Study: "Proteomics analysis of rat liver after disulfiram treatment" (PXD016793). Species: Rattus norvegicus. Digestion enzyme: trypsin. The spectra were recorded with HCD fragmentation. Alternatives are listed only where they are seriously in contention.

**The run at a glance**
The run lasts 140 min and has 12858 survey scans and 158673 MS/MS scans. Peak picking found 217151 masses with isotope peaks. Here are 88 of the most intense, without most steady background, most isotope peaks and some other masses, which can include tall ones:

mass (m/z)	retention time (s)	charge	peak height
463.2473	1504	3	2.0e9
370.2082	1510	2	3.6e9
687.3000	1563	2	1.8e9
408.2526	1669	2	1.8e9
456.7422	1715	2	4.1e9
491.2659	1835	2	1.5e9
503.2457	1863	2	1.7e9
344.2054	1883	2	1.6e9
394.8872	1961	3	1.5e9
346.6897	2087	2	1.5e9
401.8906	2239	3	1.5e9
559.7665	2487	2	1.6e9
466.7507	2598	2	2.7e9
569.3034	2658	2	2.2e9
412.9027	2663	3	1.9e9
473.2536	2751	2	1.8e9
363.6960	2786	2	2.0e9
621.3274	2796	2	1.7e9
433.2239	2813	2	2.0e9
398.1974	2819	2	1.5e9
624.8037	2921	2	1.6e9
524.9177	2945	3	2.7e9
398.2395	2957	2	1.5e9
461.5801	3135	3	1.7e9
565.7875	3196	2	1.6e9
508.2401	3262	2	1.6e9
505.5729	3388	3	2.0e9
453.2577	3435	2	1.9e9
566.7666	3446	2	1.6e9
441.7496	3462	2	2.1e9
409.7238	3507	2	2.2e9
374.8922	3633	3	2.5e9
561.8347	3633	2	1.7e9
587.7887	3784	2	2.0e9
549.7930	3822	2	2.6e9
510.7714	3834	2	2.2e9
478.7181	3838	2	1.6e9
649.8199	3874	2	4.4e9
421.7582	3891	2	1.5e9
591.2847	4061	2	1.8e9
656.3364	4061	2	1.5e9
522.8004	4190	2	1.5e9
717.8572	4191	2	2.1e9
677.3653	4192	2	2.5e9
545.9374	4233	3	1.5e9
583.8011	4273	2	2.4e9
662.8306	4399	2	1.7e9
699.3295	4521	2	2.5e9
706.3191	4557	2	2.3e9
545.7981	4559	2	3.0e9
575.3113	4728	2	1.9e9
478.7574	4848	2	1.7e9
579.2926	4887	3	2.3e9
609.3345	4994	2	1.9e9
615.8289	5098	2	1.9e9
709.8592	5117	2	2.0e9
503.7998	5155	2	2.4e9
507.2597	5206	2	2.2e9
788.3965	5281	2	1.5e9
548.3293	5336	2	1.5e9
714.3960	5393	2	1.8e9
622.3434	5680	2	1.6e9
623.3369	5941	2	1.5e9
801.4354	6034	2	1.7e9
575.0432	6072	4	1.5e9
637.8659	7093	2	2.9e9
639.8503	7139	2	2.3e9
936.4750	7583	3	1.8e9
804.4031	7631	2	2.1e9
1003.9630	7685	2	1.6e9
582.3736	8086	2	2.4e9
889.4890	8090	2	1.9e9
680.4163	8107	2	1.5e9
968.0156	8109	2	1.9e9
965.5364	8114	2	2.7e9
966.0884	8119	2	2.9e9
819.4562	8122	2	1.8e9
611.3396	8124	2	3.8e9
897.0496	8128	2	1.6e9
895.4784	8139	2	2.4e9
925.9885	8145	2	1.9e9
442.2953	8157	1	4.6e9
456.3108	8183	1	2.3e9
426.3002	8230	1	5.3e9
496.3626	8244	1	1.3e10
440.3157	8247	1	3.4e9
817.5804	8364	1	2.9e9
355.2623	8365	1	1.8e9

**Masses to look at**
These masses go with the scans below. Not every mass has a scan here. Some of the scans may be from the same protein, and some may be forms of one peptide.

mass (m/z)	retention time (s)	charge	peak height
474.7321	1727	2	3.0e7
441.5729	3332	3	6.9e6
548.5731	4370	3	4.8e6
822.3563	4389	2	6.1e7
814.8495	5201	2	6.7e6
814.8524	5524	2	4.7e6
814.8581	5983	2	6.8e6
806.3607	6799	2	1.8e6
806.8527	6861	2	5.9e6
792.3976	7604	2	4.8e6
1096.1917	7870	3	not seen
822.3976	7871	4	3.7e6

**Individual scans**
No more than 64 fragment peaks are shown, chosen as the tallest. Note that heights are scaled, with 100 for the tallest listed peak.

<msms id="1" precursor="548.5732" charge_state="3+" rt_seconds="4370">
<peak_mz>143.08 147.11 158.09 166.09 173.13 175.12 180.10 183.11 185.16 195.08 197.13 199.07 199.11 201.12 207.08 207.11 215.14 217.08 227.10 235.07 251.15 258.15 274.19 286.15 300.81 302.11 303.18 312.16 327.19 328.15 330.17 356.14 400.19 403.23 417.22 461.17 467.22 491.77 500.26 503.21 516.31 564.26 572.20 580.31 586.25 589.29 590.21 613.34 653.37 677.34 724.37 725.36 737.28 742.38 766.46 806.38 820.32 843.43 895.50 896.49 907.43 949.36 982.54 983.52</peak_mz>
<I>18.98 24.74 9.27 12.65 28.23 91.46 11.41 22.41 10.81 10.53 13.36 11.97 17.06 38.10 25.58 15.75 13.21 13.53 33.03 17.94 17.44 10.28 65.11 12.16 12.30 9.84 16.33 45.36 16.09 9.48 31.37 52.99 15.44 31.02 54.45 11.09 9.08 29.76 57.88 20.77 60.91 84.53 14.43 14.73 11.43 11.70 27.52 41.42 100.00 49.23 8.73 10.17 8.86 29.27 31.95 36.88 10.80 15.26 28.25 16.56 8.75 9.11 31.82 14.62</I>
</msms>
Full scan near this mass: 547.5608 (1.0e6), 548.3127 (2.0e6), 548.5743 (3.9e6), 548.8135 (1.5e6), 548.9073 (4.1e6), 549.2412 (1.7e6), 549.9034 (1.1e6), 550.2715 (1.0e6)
Annotated peaks: 175.12 -> y1+ +R; 303.18 -> y2+ +Q; 417.22 -> y3+ +N; 564.26 -> y4+ +M[Oxidation]; 677.34 -> y5+ +I; 806.38 -> y6+ +E; 907.43 -> y7+ +T; 235.07 -> b2+ +M[Oxidation]S; 461.17 -> b4+ +PE; 590.21 -> b5+ +E; 737.28 -> b6+ +F; 158.09 -> y1-NH3+; 286.15 -> y2-NH3+; 400.19 -> y3-NH3+; 500.26 -> y4-CH4SO+; 613.34 -> y5-CH4SO+; 742.38 -> y6-CH4SO+; 843.43 -> y7-CH4SO+; 572.20 -> b5-H2O+; 820.32 -> b7-H2O+; 949.36 -> b8-H2O+; 207.08 -> a2+; 356.14 -> int PEE; 503.21 -> int PEEF
Match: M[Oxidation]SPEEFTEIM[Oxidation]NQR (99%)
Protein: Hydroxymethylglutaryl-CoA synthase, mitochondrial (Hmgcs2, P22791)
Probable second peptide in the scan: LSELHLEVR, charge 2, m/z 548.31; its peaks: 201.12 -> b2+; 274.19 -> y2+; 330.17 -> b3+; 403.23 -> y3+; 516.31 -> y4+; 580.31 -> b5+; 653.37 -> y5+; 766.46 -> y6+; 895.50 -> y7+; 982.54 -> y8+

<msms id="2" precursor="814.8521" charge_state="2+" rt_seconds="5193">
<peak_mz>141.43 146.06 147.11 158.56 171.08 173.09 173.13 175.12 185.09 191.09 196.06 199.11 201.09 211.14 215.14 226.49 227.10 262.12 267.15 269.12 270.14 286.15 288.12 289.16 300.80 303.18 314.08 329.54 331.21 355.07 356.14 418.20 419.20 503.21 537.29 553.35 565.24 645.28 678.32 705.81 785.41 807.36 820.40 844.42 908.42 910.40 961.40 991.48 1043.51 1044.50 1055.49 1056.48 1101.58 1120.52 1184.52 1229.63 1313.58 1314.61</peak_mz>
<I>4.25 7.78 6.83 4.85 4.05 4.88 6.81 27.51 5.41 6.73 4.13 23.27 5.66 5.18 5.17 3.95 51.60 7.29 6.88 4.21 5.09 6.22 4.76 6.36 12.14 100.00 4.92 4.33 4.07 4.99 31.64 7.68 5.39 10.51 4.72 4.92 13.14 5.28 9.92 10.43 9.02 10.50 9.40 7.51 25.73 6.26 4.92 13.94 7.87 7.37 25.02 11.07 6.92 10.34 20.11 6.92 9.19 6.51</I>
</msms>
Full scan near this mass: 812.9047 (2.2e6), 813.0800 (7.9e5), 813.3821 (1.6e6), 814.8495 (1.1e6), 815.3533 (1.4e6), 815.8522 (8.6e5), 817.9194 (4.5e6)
Annotated peaks: 175.12 -> y1+ +R; 303.18 -> y2+ +Q; 418.20 -> y3+ +N[Deamidated]; 565.24 -> y4+ +M[Oxidation]; 678.32 -> y5+ +I; 807.36 -> y6+ +E; 908.42 -> y7+ +T; 1055.49 -> y8+ +F; 1184.52 -> y9+ +E; 1313.58 -> y10+ +E; 705.81 -> y11++ +P; 286.15 -> y2-NH3+; 844.42 -> y7-CH4SO+; 1120.52 -> y9-CH4SO+; 191.09 -> a2+; 185.09 -> int SP; 199.11 -> int PE-CO; 227.10 -> int PE; 356.14 -> int PEE; 503.21 -> int PEEF
Match: MSPEEFTEIM[Oxidation]N[Deamidated]QR (99%)
Protein: Hydroxymethylglutaryl-CoA synthase, mitochondrial (Hmgcs2, P22791)

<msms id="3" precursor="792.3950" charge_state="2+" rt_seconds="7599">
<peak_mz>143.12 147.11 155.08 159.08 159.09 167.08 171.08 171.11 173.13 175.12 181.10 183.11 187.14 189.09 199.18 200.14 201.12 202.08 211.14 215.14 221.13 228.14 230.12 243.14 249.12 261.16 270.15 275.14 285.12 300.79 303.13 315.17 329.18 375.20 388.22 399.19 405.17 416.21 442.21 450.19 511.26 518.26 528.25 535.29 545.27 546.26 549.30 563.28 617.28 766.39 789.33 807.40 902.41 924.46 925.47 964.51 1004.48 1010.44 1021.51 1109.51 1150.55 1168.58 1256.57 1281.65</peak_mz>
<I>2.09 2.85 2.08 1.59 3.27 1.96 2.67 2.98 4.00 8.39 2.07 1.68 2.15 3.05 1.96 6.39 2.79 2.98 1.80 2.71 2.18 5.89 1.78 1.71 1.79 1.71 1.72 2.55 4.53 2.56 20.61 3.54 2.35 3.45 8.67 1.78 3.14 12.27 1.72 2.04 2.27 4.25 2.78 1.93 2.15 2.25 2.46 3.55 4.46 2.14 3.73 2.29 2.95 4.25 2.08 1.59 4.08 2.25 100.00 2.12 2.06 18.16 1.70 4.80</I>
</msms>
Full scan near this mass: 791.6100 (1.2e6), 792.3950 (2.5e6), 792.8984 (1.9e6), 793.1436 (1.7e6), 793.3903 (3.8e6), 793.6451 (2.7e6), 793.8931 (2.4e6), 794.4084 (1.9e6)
Annotated peaks: 175.12 -> y1+ +R; 766.39 -> y5+; 924.46 -> y7+ +GT; 1021.51 -> y8+ +P; 511.26 -> y8++; 1168.58 -> y9+ +F; 1281.65 -> y10+ +L; 189.09 -> b2+ +TS; 303.13 -> b3+ +N; 416.21 -> b4+ +L; 563.28 -> b5+ +F; 1004.48 -> b9+; 1150.55 -> y9-H2O+; 171.08 -> b2-H2O+; 285.12 -> b3-H2O+; 399.19 -> b4-NH3+; 545.27 -> b5-H2O+; 546.26 -> b5-NH3+; 275.14 -> a3+; 388.22 -> a4+; 535.29 -> a5+; 155.08 -> int PG; 159.08 -> int GT; 200.14 -> int NL-CO; 202.08 -> int SN; 215.14 -> int LE-CO; 228.14 -> int NL; 243.14 -> int LE; 261.16 -> int LF; 315.17 -> int SNL; 375.20 -> int NLF; 159.09 -> immonium W
Match: TSNLFPGTWYLER (99%)
Protein: Hydroxymethylglutaryl-CoA synthase, mitochondrial (Hmgcs2, P22791)

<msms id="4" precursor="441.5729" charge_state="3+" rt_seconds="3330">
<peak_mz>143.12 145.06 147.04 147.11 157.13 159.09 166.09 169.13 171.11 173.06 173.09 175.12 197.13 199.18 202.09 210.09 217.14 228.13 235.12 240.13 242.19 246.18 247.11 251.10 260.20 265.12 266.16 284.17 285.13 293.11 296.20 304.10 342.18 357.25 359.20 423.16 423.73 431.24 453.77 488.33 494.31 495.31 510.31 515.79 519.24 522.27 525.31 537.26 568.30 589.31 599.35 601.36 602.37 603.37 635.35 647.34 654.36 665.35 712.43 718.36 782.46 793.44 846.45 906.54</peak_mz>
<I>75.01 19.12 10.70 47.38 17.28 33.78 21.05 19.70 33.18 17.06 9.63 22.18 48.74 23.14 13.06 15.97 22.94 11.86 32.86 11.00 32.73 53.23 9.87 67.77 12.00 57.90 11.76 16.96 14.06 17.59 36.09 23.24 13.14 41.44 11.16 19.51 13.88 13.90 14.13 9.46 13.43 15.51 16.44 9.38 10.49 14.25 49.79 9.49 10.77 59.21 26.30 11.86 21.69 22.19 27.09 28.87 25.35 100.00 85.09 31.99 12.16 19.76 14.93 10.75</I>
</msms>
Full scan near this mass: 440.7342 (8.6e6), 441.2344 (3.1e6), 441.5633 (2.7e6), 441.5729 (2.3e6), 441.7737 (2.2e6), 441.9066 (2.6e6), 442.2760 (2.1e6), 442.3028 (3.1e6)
Annotated peaks: 147.11 -> y1+ +K; 246.18 -> y2+ +V; 665.35 -> y6+; 793.44 -> y7+ +K; 906.54 -> y8+ +L; 453.77 -> y8++; 145.06 -> b2+ +SG
Match: SGGSQLKSFGQVK (99%)
Protein: Seminal vesicle secretory protein 2 (Svs2, P22006)

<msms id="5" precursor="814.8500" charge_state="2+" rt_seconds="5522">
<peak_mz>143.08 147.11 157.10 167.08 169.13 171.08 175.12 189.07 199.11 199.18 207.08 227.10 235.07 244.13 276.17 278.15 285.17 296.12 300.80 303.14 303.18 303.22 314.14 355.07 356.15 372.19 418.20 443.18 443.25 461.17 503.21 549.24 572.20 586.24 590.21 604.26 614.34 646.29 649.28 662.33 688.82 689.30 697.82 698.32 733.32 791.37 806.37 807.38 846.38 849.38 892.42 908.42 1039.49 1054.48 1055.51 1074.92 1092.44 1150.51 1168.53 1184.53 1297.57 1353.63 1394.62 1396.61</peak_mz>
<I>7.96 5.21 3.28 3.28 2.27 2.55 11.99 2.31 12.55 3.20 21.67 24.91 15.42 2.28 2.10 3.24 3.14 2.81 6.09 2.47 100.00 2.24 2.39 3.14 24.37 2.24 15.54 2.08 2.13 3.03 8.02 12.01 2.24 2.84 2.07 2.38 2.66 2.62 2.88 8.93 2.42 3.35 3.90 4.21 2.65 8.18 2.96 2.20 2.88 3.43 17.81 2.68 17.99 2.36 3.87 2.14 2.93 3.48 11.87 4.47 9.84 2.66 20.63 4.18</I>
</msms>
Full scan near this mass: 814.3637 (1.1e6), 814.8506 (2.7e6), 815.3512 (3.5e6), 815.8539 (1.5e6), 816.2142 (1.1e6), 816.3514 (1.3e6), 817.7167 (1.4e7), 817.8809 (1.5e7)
Same precursor as scan 2, but 5 min later. A modification may sit on another residue here, which would move the fragments between the two sites. Recurring here: that scan's y1+, y2+ and y3+.
Annotated peaks: 175.12 -> y1+ +R; 303.18 -> y2+ +Q; 418.20 -> y3+ +N[Deamidated]; 549.24 -> y4+ +M; 662.33 -> y5+ +I; 791.37 -> y6+ +E; 892.42 -> y7+ +T; 1039.49 -> y8+ +F; 1168.53 -> y9+ +E; 1297.57 -> y10+ +E; 1394.62 -> y11+ +P; 697.82 -> y11++; 235.07 -> b2+ +M[Oxidation]S; 461.17 -> b4+ +PE; 590.21 -> b5+ +E; 285.17 -> y2-H2O+; 1150.51 -> y9-H2O+; 688.82 -> y11-H2O++; 689.30 -> y11-NH3++; 171.08 -> b2-CH4SO+; 572.20 -> b5-H2O+; 207.08 -> a2+; 199.11 -> int PE-CO; 227.10 -> int PE; 296.12 -> int SPE-H2O; 314.14 -> int SPE; 356.15 -> int PEE; 443.18 -> int SPEE; 503.21 -> int PEEF; 604.26 -> int PEEFT
Match: M[Oxidation]SPEEFTEIMN[Deamidated]QR (99%)
Protein: Hydroxymethylglutaryl-CoA synthase, mitochondrial (Hmgcs2, P22791)

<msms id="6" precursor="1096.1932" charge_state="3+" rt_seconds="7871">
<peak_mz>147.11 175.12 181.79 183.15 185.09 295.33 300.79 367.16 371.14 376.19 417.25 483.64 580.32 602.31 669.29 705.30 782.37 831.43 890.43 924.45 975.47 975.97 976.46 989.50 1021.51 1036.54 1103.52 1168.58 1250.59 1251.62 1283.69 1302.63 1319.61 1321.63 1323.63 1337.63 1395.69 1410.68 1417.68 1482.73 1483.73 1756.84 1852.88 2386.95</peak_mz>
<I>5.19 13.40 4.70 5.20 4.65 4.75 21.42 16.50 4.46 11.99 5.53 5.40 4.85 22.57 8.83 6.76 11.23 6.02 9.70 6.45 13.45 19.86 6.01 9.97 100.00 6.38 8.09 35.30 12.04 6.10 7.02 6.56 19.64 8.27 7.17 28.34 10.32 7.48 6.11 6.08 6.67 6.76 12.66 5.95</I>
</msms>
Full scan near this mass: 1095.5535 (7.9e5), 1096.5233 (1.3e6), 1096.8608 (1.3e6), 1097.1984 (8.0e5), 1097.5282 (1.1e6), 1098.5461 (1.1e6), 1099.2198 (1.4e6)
Against scan 3, this peptide measures about 1702.78 Da heavier. The peaks in common include that scan's y1+, y7+, y8+ and y9+.
Annotated peaks: 175.12 -> y1+ +R; 417.25 -> y3+ +LE; 580.32 -> y4+ +Y; 924.45 -> y7+ +GTW; 1021.51 -> y8+ +P; 1168.58 -> y9+ +F; 1395.69 -> y11+ +NL; 1482.73 -> y12+ +S; 1852.88 -> y16+; 975.47 -> y17++ +P; 705.30 -> b5+; 890.43 -> b6+ +K[Carbamidomethyl]; 989.50 -> b7+ +V; 1103.52 -> b8+ +N; 1250.59 -> b9+ +F; 1337.63 -> b10+ +S; 1319.61 -> b10-H2O+; 1417.68 -> b11-NH3+; 185.09 -> int SP; 367.16 -> int PPGD; 975.97 -> y17++ isotope; 1483.73 -> y12+ isotope
Match: EQFYHK[Carbamidomethyl]VNFSPPGDTSNLFPGTWYLER (65%) / EQFYH[Carbamidomethyl]KVNFSPPGDTSNLFPGTWYLER (5%) / anything else (30%)
Too few site-determining ions to place the modification firmly.
Protein: Hydroxymethylglutaryl-CoA synthase, mitochondrial (Hmgcs2, P22791), if the peptide is right

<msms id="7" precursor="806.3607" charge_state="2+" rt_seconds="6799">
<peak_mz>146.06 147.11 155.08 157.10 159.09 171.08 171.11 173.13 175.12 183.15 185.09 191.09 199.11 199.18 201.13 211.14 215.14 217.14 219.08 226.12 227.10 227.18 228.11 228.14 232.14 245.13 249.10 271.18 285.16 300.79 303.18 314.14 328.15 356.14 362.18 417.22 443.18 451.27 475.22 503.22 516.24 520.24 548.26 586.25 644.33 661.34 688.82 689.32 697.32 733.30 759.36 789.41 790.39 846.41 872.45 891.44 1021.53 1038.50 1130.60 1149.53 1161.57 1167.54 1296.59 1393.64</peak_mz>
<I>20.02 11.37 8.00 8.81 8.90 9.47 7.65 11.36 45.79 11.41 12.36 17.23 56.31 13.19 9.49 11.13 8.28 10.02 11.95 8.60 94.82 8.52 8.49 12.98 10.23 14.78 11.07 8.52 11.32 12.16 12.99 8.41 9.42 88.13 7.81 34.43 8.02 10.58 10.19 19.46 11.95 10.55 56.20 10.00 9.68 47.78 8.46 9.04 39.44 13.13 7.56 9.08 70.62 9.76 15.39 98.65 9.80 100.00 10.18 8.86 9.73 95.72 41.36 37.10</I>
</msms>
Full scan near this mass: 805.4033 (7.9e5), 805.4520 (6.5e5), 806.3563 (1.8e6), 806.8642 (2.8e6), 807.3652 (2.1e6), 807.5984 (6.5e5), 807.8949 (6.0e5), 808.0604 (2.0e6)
Relative to scan 1, the neutral mass is about 31.99 Da lighter. Shared peaks include scan 1's y1+, y2+ and y3+.
Annotated peaks: 175.12 -> y1+ +R; 303.18 -> y2+ +Q; 417.22 -> y3+ +N; 548.26 -> y4+ +M; 661.34 -> y5+ +I; 790.39 -> y6+ +E; 891.44 -> y7+ +T; 1038.50 -> y8+ +F; 1167.54 -> y9+ +E; 1296.59 -> y10+ +E; 1393.64 -> y11+ +P; 697.32 -> y11++; 219.08 -> b2+ +MS; 1149.53 -> y9-H2O+; 191.09 -> a2+; 157.10 -> int SP-CO; 185.09 -> int SP; 199.11 -> int PE-CO; 217.14 -> int IM-CO; 227.10 -> int PE; 245.13 -> int IM; 314.14 -> int SPE; 356.14 -> int PEE; 443.18 -> int SPEE; 503.22 -> int PEEF; 733.30 -> int PEEFTE
Match: MSPEEFTEIMNQR (99%)
Protein: Hydroxymethylglutaryl-CoA synthase, mitochondrial (Hmgcs2, P22791)

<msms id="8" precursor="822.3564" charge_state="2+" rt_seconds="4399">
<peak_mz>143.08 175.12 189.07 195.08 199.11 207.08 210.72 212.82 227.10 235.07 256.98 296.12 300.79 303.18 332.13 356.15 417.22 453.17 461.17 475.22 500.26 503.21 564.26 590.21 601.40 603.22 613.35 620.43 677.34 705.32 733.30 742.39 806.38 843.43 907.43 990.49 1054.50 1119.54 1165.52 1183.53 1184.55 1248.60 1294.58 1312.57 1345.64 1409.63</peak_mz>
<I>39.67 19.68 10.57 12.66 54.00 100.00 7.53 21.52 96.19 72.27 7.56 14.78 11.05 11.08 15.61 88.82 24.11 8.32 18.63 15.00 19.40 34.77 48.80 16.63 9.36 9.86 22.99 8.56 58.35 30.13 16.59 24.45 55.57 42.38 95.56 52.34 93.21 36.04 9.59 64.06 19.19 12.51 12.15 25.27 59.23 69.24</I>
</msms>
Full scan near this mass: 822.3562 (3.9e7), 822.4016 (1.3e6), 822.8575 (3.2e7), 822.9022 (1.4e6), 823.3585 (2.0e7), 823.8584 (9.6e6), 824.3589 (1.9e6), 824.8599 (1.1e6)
Same neutral mass as scan 1, in a different charge state and at about the same time. Shared peaks include that scan's b5+, y1+, y2+, y3+, y4+, y5+, y6+ and y7+.
Annotated peaks: 175.12 -> y1+ +R; 303.18 -> y2+ +Q; 417.22 -> y3+ +N; 564.26 -> y4+ +M[Oxidation]; 677.34 -> y5+ +I; 806.38 -> y6+ +E; 907.43 -> y7+ +T; 1054.50 -> y8+ +F; 1183.53 -> y9+ +E; 1312.57 -> y10+ +E; 1409.63 -> y11+ +P; 705.32 -> y11++; 235.07 -> b2+ +M[Oxidation]S; 332.13 -> b3+ +P; 461.17 -> b4+ +E; 590.21 -> b5+ +E; 500.26 -> y4-CH4SO+; 613.35 -> y5-CH4SO+; 742.39 -> y6-CH4SO+; 843.43 -> y7-CH4SO+; 1119.54 -> y9-CH4SO+; 1165.52 -> y9-H2O+; 1294.58 -> y10-H2O+; 1345.64 -> y11-CH4SO+; 207.08 -> a2+; 199.11 -> int PE-CO; 227.10 -> int PE; 356.15 -> int PEE; 503.21 -> int PEEF; 733.30 -> int PEEFTE
Match: M[Oxidation]SPEEFTEIM[Oxidation]NQR (99%)
Protein: Hydroxymethylglutaryl-CoA synthase, mitochondrial (Hmgcs2, P22791)

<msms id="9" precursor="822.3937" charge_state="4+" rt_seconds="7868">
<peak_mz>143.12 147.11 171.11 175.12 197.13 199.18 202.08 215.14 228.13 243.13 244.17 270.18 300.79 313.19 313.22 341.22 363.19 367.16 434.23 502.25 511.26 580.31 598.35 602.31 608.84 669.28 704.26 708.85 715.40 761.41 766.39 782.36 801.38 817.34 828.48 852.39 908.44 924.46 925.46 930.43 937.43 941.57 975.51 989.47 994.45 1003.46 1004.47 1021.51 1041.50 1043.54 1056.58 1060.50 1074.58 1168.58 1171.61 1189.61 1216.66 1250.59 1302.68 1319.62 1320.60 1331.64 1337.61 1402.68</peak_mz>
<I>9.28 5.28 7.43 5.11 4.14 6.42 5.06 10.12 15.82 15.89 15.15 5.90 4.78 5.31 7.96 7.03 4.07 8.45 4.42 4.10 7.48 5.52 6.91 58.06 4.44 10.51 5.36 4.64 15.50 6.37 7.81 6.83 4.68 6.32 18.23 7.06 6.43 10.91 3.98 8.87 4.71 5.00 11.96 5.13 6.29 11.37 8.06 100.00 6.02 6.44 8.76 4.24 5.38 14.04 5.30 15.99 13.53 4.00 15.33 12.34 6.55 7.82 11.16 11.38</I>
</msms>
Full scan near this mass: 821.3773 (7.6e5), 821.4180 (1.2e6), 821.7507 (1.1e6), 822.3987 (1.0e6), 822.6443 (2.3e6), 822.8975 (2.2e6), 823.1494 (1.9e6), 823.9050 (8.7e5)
Annotated peaks: 175.12 -> y1+ +R; 580.31 -> y4+ +YLE; 766.39 -> y5+ +W; 434.23 -> y6++ +T; 924.46 -> y7+ +G; 1021.51 -> y8+ +P; 511.26 -> y8++; 1168.58 -> y9+ +F; 989.47 -> b7+; 1250.59 -> b9+ +NF; 1337.61 -> b10+ +S; 852.39 -> b14++; 1003.46 -> b17++ +TSN; 1004.47 -> y8-NH3+; 502.25 -> y8-H2O++; 1319.62 -> b10-H2O+; 1320.60 -> b10-NH3+; 708.85 -> b11-H2O++; 937.43 -> b16-H2O++; 994.45 -> b17-H2O++; 367.16 -> int PPGD
Match: EQFYH[Carbamidomethyl]KVNFSPPGDTSNLFPGTWYLER (35%) / EQFYHK[Carbamidomethyl]VNFSPPGDTSNLFPGTWYLER (25%) / [Carbamidomethyl]-EQFYHKVNFSPPGDTSNLFPGTWYLER (10%) / E[Carbamidomethyl]QFYHKVNFSPPGDTSNLFPGTWYLER (5%) / anything else (25%)
Too few site-determining ions to place the modification firmly.
Protein: Hydroxymethylglutaryl-CoA synthase, mitochondrial (Hmgcs2, P22791), if the peptide is right

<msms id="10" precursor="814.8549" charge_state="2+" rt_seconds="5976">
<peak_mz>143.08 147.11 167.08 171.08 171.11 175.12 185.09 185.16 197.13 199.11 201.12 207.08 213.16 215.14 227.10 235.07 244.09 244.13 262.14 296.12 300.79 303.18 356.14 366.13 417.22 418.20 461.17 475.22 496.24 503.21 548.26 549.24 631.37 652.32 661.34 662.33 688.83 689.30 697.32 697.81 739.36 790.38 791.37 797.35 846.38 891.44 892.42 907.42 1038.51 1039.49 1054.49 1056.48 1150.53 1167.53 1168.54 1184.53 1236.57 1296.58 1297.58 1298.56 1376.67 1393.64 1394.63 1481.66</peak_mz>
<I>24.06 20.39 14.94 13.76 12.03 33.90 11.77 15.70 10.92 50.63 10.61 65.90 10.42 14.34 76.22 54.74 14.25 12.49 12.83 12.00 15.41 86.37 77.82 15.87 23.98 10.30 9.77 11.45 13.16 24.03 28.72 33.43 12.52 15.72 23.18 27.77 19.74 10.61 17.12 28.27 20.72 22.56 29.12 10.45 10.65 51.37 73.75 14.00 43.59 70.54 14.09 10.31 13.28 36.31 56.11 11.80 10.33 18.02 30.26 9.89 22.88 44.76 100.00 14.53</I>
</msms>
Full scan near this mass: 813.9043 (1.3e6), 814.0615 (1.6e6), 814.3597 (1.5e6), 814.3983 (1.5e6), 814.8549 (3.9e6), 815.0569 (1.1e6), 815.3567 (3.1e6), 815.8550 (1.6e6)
The same precursor as scan 2, but 13 min later. A modification may sit on another residue here, which would move the fragments between the two sites. Recurring here: scan 2's y1+, y2+ and y3+.
Annotated peaks: 175.12 -> y1+ +R; 303.18 -> y2+ +Q; 418.20 -> y3+ +N[Deamidated]; 549.24 -> y4+ +M; 662.33 -> y5+ +I; 791.37 -> y6+ +E; 892.42 -> y7+ +T; 1039.49 -> y8+ +F; 1168.54 -> y9+ +E; 1297.58 -> y10+ +E; 1394.63 -> y11+ +P; 697.81 -> y11++; 1481.66 -> y12+ +S; 235.07 -> b2+ +M[Oxidation]S; 461.17 -> b4+ +PE; 1150.53 -> y9-H2O+; 689.30 -> y11-NH3++; 171.08 -> b2-CH4SO+; 207.08 -> a2+; 167.08 -> int SP-H2O; 185.09 -> int SP; 199.11 -> int PE-CO; 227.10 -> int PE; 244.09 -> int N[Deamidated]Q; 356.14 -> int PEE; 475.22 -> int TEIM; 503.21 -> int PEEF
Match: M[Oxidation]SPEEFTEIMN[Deamidated]QR (95%)
Protein: Hydroxymethylglutaryl-CoA synthase, mitochondrial (Hmgcs2, P22791)

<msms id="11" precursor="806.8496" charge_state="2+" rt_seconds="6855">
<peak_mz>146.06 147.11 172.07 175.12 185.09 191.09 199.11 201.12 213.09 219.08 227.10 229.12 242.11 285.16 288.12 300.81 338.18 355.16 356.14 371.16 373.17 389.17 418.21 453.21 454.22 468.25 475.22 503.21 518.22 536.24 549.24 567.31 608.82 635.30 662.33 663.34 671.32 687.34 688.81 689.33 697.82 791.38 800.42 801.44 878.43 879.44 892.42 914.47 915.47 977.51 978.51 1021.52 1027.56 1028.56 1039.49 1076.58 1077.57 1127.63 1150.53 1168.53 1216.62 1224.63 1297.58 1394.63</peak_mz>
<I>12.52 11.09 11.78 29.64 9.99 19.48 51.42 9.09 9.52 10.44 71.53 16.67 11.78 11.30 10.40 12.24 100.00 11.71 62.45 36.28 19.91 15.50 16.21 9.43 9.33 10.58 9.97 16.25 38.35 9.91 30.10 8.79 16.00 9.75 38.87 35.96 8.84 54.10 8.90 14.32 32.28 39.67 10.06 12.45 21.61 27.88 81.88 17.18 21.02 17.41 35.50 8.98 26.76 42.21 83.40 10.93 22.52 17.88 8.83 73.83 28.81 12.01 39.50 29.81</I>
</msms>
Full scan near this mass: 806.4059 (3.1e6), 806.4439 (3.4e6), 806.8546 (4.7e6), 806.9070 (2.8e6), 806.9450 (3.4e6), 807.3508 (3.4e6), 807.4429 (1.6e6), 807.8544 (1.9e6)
Against scan 7, the neutral mass is about 0.98 Da heavier. Shared peaks include scan 7's b2+ and y1+. Shifted by that mass: that scan's y3+ to 418.21, y4+ to 549.24, y5+ to 662.33, y6+ to 791.38, y7+ to 892.42.
Annotated peaks: 175.12 -> y1+ +R; 418.21 -> y3+ +NQ[Deamidated]; 549.24 -> y4+ +M; 662.33 -> y5+ +I; 791.38 -> y6+ +E; 892.42 -> y7+ +T; 1039.49 -> y8+ +F; 1168.53 -> y9+ +E; 1297.58 -> y10+ +E; 1394.63 -> y11+ +P; 697.82 -> y11++; 219.08 -> b2+ +MS; 688.81 -> y11-H2O++; 191.09 -> a2+; 356.14 -> int PEE; 503.21 -> int PEEF
Match: MSPEEFTEIMNQ[Deamidated]R (70%) / MSPEEFTEIMN[Deamidated]QR (25%)
Too few site-determining ions to place the modification firmly.
Protein: Hydroxymethylglutaryl-CoA synthase, mitochondrial (Hmgcs2, P22791)

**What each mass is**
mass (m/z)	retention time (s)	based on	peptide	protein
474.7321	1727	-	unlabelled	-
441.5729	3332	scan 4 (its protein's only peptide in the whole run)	SGGSQLKSFGQVK	Svs2 (rests on one peptide)
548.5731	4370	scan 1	M[Oxidation]SPEEFTEIM[Oxidation]NQR	Hmgcs2
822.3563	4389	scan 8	M[Oxidation]SPEEFTEIM[Oxidation]NQR	Hmgcs2
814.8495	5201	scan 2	MSPEEFTEIM[Oxidation]N[Deamidated]QR	Hmgcs2
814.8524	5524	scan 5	M[Oxidation]SPEEFTEIMN[Deamidated]QR	Hmgcs2
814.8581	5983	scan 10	M[Oxidation]SPEEFTEIMN[Deamidated]QR	Hmgcs2
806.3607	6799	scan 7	MSPEEFTEIMNQR	Hmgcs2
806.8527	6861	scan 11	MSPEEFTEIMNQ[Deamidated]R (site uncertain)	Hmgcs2
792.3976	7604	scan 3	TSNLFPGTWYLER	Hmgcs2
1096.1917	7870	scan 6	EQFYHK[Carbamidomethyl]VNFSPPGDTSNLFPGTWYLER (uncertain)	Hmgcs2, if the peptide is right
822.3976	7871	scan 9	EQFYH[Carbamidomethyl]KVNFSPPGDTSNLFPGTWYLER (only a guess)	Hmgcs2, if the peptide is right

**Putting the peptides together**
- Scans 1, 2, 3, 5, 7, 8, 10 and 11: 2 peptides of Hydroxymethylglutaryl-CoA synthase, mitochondrial (Hmgcs2, P22791). These scans cover residues 455-467 and 482-494 of its 508 residues. Scans 6 and 9 may belong here too.